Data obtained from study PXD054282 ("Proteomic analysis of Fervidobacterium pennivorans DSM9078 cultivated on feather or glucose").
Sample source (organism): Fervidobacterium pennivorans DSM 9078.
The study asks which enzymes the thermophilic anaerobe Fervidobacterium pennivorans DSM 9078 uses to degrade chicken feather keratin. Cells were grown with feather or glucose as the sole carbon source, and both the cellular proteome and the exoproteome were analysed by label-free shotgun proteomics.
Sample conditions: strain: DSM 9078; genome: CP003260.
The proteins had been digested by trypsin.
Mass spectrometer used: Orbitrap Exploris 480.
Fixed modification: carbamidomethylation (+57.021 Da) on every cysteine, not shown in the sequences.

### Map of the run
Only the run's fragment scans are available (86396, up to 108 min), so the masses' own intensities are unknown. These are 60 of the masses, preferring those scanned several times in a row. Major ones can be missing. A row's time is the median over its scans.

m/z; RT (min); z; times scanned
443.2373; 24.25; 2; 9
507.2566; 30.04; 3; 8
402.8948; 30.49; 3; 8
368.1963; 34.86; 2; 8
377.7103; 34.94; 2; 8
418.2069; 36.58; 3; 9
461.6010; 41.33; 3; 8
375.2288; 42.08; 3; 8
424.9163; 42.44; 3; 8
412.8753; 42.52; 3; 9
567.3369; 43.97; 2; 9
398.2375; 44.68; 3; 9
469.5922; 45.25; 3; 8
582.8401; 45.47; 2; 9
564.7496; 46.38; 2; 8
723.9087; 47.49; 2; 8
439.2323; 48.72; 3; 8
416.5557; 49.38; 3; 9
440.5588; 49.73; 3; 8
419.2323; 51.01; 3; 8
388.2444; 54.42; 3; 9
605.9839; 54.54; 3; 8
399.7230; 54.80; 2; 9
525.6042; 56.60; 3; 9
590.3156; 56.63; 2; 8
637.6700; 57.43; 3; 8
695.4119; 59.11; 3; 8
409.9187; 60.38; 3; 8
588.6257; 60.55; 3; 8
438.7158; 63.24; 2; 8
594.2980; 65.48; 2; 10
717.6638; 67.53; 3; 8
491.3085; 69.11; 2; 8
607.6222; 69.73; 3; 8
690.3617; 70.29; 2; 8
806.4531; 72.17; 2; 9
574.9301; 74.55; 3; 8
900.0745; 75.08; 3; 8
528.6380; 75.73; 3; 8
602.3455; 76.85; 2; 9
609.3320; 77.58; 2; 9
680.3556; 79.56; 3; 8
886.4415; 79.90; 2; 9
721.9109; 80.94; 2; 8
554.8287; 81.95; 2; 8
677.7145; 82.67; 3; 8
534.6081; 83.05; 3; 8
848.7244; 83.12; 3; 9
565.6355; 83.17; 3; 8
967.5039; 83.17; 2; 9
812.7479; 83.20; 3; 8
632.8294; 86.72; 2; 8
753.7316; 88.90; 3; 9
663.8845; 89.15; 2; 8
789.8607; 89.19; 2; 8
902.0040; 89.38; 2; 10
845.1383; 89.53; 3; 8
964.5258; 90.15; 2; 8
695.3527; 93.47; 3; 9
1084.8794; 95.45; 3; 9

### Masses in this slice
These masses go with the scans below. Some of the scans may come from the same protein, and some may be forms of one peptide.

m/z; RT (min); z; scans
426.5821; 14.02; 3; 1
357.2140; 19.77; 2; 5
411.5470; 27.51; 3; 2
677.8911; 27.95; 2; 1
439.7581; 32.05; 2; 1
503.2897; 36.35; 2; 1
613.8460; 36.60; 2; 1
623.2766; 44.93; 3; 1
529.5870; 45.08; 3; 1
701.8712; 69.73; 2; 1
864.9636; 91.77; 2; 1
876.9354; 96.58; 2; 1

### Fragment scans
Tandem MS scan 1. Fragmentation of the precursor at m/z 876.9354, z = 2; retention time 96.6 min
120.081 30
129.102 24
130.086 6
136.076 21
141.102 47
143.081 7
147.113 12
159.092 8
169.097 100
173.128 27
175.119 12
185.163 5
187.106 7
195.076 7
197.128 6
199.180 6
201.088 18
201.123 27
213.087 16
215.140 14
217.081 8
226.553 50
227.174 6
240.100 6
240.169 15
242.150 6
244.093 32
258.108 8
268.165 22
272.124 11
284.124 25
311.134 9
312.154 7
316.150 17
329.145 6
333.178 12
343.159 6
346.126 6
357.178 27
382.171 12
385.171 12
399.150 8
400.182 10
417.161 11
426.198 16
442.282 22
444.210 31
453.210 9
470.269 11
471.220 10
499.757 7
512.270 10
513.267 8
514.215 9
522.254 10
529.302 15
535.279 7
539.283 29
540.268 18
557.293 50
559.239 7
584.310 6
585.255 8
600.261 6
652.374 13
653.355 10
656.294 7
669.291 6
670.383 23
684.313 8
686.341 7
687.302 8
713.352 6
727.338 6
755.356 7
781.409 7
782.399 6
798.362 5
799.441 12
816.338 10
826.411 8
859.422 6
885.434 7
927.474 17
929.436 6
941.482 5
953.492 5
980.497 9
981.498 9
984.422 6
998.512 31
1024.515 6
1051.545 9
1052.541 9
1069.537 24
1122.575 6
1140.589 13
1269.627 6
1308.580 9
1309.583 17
Labelled peaks: no ion series assigned
Likeliest peptide: no confident match

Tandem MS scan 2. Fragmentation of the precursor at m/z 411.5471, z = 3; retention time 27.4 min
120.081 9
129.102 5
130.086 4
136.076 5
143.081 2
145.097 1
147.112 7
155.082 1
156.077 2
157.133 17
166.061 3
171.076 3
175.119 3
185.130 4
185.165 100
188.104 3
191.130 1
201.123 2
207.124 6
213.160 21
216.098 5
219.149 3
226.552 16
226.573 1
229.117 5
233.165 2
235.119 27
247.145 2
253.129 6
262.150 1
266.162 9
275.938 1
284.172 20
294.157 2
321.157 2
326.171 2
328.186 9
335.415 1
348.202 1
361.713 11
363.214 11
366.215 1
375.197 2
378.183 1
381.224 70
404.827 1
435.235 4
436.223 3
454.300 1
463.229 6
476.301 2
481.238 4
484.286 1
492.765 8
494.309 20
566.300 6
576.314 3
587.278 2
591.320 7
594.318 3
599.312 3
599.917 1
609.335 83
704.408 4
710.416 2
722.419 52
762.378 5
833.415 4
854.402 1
Labelled peaks: y1 (147.112), y2 (284.172), y4 (484.286), y5 (599.312), y6 (762.378), y7 (833.415), b2 (185.130), y1-H2O (129.102), y1-NH3 (130.086), y2-H2O (266.162), a2 (157.133), Y immonium (136.076)
Likeliest peptide: AINTAYDSLHK
Posterior probability: 0.90
Runners-up: none found
Probably co-isolated: VLDLPHK/2 at m/z 411.25, with b2 (213.160), b3 (328.186), y3 (381.224), y4 (494.309), y5 (609.335), y6 (722.419)

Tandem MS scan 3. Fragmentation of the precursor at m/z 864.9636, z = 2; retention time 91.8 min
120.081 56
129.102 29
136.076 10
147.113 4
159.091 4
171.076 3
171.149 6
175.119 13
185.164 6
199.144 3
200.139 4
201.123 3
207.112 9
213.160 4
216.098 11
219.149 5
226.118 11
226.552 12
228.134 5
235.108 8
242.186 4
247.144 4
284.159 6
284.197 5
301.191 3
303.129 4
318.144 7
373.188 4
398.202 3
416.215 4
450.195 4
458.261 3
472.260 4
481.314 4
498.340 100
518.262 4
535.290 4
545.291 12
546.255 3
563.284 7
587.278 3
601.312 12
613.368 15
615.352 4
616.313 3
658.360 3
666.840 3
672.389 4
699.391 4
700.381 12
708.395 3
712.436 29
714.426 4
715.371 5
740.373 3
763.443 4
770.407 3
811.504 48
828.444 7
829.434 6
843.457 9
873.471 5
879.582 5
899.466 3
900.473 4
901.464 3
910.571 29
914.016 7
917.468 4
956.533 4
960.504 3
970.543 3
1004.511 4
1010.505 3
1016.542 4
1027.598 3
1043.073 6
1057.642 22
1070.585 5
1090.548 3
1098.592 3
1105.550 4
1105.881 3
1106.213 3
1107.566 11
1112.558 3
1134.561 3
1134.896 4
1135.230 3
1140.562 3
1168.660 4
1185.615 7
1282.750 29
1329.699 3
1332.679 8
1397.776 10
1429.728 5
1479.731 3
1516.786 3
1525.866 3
Labelled peaks: y1 (175.119), y5 (615.352), y6 (714.426), y7 (843.457), y8 (956.533), y9 (1070.585), y10 (1185.615), y11 (1332.679), y11++ (666.840), y12 (1429.728), y12++ (715.371), y13 (1516.786), b2 (213.160), a2 (185.164), F immonium (120.081)
Likeliest peptide: LVSPFDNIEVLETPR
Posterior probability: 0.99
Runners-up: none found

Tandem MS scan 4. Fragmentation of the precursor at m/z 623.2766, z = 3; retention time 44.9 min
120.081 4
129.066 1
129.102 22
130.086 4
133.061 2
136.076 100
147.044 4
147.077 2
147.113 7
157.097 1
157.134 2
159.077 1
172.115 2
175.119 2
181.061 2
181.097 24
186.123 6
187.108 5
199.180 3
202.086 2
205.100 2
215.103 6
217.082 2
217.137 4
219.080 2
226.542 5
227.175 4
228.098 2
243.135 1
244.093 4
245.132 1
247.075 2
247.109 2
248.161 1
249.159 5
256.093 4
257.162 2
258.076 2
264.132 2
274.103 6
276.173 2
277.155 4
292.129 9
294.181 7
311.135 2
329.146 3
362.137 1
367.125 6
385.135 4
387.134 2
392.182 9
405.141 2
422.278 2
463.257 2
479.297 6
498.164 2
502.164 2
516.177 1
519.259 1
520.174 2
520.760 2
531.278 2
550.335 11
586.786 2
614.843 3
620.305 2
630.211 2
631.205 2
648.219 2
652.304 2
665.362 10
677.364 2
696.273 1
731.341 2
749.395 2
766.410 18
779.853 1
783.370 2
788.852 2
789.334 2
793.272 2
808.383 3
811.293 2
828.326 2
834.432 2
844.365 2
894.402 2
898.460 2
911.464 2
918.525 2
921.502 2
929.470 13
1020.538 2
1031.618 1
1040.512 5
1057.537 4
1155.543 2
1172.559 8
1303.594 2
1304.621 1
Labelled peaks: no ion series assigned
Likeliest peptide: none found

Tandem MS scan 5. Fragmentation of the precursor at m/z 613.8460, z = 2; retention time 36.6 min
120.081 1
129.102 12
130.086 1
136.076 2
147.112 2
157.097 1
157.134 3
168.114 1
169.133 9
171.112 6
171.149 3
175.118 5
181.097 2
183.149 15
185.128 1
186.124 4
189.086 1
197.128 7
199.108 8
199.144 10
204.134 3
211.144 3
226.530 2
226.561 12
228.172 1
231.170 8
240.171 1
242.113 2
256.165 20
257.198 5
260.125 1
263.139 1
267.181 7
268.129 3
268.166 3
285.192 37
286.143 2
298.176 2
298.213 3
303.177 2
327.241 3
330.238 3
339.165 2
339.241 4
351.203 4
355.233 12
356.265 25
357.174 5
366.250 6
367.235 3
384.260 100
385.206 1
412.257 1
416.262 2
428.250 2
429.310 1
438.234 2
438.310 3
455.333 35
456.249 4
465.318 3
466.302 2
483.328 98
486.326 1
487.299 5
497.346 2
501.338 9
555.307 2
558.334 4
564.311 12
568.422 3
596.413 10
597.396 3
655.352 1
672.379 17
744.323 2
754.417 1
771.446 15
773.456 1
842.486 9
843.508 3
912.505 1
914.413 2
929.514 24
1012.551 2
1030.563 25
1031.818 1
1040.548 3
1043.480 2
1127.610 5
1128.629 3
Labelled peaks: y1 (175.118), y2 (303.177), y3 (416.262), y4 (487.299), y5 (558.334), y6 (672.379), y7 (771.446), y8 (842.486), y9 (929.514), y10 (1030.563), y11 (1127.610), y11++ (564.311), b2 (197.128), b3 (298.176), b4 (385.206), b5 (456.249), b6 (555.307), y6-NH3 (655.352), y7-NH3 (754.417), y10-H2O (1012.551), b5-H2O (438.234), a2 (169.133), a5 (428.250), internal-TSA-H2O (242.113), internal-AAI (256.165), internal-TSA (260.125), internal-PTSA (357.174)
Likeliest peptide: VPTSAVNAAIQR
Posterior probability: 0.99
Runners-up: none found

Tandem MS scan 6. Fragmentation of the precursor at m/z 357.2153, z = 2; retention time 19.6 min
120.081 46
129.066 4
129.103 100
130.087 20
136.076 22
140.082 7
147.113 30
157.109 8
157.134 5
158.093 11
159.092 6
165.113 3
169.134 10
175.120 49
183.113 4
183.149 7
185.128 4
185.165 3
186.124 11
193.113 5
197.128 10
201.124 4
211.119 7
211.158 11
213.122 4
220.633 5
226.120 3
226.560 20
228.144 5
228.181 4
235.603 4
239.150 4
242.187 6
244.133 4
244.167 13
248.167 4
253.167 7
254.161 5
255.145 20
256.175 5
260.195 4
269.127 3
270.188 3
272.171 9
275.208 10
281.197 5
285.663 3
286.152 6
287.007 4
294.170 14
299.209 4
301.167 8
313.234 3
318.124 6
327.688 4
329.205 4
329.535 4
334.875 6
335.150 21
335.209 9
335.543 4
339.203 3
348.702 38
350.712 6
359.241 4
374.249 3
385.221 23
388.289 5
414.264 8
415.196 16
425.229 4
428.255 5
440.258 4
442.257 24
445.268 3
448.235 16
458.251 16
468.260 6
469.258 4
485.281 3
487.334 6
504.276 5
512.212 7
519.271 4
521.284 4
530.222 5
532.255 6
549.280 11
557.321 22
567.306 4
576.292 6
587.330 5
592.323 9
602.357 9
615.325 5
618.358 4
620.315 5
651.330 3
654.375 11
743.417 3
Labelled peaks: no ion series assigned
Likeliest peptide: none found
Seems to contain ions of: ARYTGALCR/3 at m/z 356.52, with y1 (175.120), b2 (228.144), y2 (335.150), y3 (448.235), y4 (519.271), b5 (549.280), y5 (576.292), b6 (620.315)

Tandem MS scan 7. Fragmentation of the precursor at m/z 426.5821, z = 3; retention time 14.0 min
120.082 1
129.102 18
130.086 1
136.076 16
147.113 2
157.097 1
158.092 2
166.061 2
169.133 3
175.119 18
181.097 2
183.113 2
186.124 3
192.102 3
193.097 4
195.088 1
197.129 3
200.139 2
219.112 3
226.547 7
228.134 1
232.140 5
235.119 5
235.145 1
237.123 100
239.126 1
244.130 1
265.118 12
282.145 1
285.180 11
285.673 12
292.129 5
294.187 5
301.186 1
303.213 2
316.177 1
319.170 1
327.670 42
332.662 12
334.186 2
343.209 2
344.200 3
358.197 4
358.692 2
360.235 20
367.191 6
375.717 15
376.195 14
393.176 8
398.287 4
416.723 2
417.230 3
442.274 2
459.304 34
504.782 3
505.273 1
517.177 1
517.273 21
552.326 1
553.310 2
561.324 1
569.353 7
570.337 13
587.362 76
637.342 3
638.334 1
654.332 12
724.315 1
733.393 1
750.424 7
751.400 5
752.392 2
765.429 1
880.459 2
Labelled peaks: y1 (175.119), y5 (637.342), y5++ (319.170), y6 (765.429), y7 (880.459), y8++ (504.782), y9++ (561.324), b2 (157.097), y1-NH3 (158.092), y9-H2O++ (552.326), a2 (129.102)
Likeliest peptide: GVIKDKPEHVR
Posterior probability: 0.90
Runners-up: none found
Probably co-isolated: TYQVGKR/2 at m/z 426.24, with b2 (265.118), y2 (303.213), y3 (360.235), b3 (393.176), y4 (459.304), y5 (587.362), y6 (750.424)

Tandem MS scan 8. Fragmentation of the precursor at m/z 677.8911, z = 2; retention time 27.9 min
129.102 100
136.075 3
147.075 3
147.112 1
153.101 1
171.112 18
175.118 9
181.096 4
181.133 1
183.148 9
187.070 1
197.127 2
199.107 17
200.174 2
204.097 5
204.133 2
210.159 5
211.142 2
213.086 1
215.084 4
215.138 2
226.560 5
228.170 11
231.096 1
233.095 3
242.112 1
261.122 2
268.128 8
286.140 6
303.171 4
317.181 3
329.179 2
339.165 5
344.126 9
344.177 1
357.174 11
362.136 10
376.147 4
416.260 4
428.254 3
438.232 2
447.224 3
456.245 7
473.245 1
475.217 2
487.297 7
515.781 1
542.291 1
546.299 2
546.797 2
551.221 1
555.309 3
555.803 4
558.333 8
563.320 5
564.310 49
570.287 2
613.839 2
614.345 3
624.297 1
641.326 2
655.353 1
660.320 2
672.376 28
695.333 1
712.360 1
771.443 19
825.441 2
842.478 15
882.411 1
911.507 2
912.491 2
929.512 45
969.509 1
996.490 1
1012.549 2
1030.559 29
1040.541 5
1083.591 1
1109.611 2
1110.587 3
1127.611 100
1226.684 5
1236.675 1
Relative to scan 5, the neutral mass is about 128.09 Da heavier. The peaks in common include scan 5's y5, y6, y7, y8, y9, y10, y11 and y11++.
Labelled peaks: y1 (175.118), y3 (416.260), y4 (487.297), y5 (558.333), y6 (672.376), y7 (771.443), y8 (842.478), y9 (929.512), y10 (1030.559), y10++ (515.781), y11 (1127.611), y11++ (564.310), y12 (1226.684), y12++ (613.839), b2 (228.170), y6-NH3 (655.353), y9-H2O (911.507), y9-NH3 (912.491), y10-H2O (1012.549), y11-H2O (1109.611), y11-NH3 (1110.587), y11-H2O++ (555.309), b2-H2O (210.159), b2-NH3 (211.142), a2 (200.174), internal-AV (171.112), internal-PT-H2O (181.096), internal-VP (197.127), internal-PT (199.107), internal-PTS-H2O (268.128), internal-PTS (286.140), internal-PTSA (357.174), internal-PTSAV (456.245), internal-PTSAVN (570.287), y12++ 13C (614.345)
Likeliest peptide: KVPTSAVNAAIQR
Posterior probability: 0.99
Runners-up: none found

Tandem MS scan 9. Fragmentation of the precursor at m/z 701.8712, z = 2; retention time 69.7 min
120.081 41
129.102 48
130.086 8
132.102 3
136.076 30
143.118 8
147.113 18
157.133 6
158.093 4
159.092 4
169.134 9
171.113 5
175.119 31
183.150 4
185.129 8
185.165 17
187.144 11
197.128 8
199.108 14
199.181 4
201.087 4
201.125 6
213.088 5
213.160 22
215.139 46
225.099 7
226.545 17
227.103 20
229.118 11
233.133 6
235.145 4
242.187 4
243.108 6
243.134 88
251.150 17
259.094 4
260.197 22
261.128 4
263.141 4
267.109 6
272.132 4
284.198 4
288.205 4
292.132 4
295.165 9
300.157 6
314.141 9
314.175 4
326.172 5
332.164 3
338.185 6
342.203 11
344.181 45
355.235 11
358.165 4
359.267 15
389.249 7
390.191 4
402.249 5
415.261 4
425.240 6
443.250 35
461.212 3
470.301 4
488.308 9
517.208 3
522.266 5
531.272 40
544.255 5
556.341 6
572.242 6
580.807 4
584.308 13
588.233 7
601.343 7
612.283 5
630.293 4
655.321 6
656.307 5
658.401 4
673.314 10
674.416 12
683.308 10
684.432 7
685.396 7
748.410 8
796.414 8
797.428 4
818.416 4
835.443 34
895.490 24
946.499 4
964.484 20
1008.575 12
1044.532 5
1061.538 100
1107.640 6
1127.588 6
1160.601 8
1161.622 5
Labelled peaks: y1 (175.119), y2 (288.205), y5 (601.343), y6 (748.410), y7 (835.443), y8 (964.484), y9 (1061.538), y9++ (531.272), y10 (1160.601), y10++ (580.807), b2 (243.134), b3 (342.203), y1-NH3 (158.093), y7-NH3 (818.416), y9-H2O++ (522.266), a2 (215.139), internal-EVP (326.172), internal-FQNA (461.212), F immonium (120.081)
Likeliest peptide: LEVPESFQNAIR
Posterior probability: 0.99
Runners-up: none found

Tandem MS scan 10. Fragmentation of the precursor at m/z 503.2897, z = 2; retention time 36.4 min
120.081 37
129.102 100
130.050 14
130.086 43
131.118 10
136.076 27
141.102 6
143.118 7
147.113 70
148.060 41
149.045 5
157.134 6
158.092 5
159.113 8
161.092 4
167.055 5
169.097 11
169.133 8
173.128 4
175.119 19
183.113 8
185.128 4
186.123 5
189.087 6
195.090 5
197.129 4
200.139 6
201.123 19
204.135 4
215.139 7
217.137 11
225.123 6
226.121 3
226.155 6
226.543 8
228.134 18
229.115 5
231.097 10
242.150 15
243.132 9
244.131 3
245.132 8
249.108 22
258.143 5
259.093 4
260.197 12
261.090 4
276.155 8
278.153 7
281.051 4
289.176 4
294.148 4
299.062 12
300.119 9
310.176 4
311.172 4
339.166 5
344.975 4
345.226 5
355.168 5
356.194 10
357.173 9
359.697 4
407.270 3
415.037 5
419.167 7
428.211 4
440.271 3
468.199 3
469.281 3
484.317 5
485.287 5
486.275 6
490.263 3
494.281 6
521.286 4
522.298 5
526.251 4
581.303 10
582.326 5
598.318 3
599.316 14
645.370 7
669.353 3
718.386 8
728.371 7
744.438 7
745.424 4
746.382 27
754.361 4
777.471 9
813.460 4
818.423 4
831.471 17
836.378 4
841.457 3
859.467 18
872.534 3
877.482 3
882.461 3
Labelled peaks: y1 (147.113), y2 (260.197), y3 (407.270), y4 (522.298), y6 (777.471), b2 (229.115), b5 (599.316), b6 (746.382), b7 (859.467), y1-H2O (129.102), y1-NH3 (130.086), b3-H2O (310.176), b5-H2O (581.303), b6-H2O (728.371), b7-H2O (841.457), a2 (201.123), a6 (718.386), a7 (831.471), parent-H2O++ (494.281), F immonium (120.081)
Likeliest peptide: EVVRDFIK
Posterior probability: 0.98
Runners-up: none found

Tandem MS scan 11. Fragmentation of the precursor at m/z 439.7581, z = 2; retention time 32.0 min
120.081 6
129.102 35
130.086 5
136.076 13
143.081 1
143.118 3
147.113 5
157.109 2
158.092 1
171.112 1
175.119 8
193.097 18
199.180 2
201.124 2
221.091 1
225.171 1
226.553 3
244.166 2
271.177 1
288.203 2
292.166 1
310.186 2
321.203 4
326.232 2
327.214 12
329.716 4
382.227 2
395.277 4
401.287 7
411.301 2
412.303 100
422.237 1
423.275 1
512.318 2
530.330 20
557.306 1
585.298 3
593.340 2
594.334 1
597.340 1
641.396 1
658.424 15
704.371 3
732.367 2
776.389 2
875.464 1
Labelled peaks: y1 (175.119), y2 (288.203), y3 (401.287), y4 (530.330), y5 (658.424), y5++ (329.716), b2 (221.091), y1-H2O (157.109), y1-NH3 (158.092), y2-NH3 (271.177), y4-H2O (512.318), y5-NH3 (641.396), y5-NH3++ (321.203), a2 (193.097), Y immonium (136.076)
Likeliest peptide: GYKELIR
Posterior probability: 0.99
Runners-up: none found

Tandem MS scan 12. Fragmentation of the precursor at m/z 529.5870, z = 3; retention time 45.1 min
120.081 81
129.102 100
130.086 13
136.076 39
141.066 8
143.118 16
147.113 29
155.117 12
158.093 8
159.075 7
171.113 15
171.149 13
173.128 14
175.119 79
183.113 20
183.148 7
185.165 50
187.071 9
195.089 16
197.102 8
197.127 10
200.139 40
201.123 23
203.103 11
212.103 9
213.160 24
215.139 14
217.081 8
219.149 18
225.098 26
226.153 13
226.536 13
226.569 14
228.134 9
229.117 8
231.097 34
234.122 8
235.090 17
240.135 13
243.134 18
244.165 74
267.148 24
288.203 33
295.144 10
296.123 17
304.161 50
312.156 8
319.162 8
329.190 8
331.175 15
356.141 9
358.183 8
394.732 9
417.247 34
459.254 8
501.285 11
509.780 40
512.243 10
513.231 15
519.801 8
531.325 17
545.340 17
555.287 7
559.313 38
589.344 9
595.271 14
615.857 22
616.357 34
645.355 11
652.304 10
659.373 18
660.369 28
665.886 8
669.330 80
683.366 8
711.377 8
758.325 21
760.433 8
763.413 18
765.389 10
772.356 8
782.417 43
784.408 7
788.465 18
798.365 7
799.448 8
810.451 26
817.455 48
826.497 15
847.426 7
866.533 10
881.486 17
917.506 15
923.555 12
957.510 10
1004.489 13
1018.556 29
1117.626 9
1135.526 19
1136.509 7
Labelled peaks: y1 (175.119), y2 (288.203), y3 (417.247), y5 (659.373), y8 (1004.489), y9 (1135.526), b2 (228.134), y1-NH3 (158.093), a2 (200.139)
Likeliest peptide: NISHMEDTEIEIR
Posterior probability: 0.90
Runners-up: none found

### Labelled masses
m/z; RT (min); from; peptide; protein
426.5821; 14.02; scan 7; GVIKDKPEHVR; Hemolysin A (H9UAS1)
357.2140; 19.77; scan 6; unlabelled; -
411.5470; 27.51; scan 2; AINTAYDSLHK; der
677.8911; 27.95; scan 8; KVPTSAVNAAIQR; der
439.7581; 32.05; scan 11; GYKELIR; der
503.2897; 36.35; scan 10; EVVRDFIK; Hemolysin A (H9UAS1)
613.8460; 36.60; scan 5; VPTSAVNAAIQR; der
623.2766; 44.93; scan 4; unlabelled; -
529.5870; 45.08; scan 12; NISHMEDTEIEIR; Hemolysin A (H9UAS1)
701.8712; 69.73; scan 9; LEVPESFQNAIR; der
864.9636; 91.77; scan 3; LVSPFDNIEVLETPR; Hemolysin A (H9UAS1)
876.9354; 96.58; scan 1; unlabelled; -

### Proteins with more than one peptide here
- Scans 2, 5, 8, 9 and 11: 5 peptides of GTPase Der (der, H9UEJ0). These scans cover residues 372-402 and 433-444 of its 467 residues.
- Scans 3, 7, 10 and 12: 4 peptides of Hemolysin A (Ferpe_0475, H9UAS1). These scans cover residues 48-62, 77-89, 199-209 and 213-220 of its 279 residues.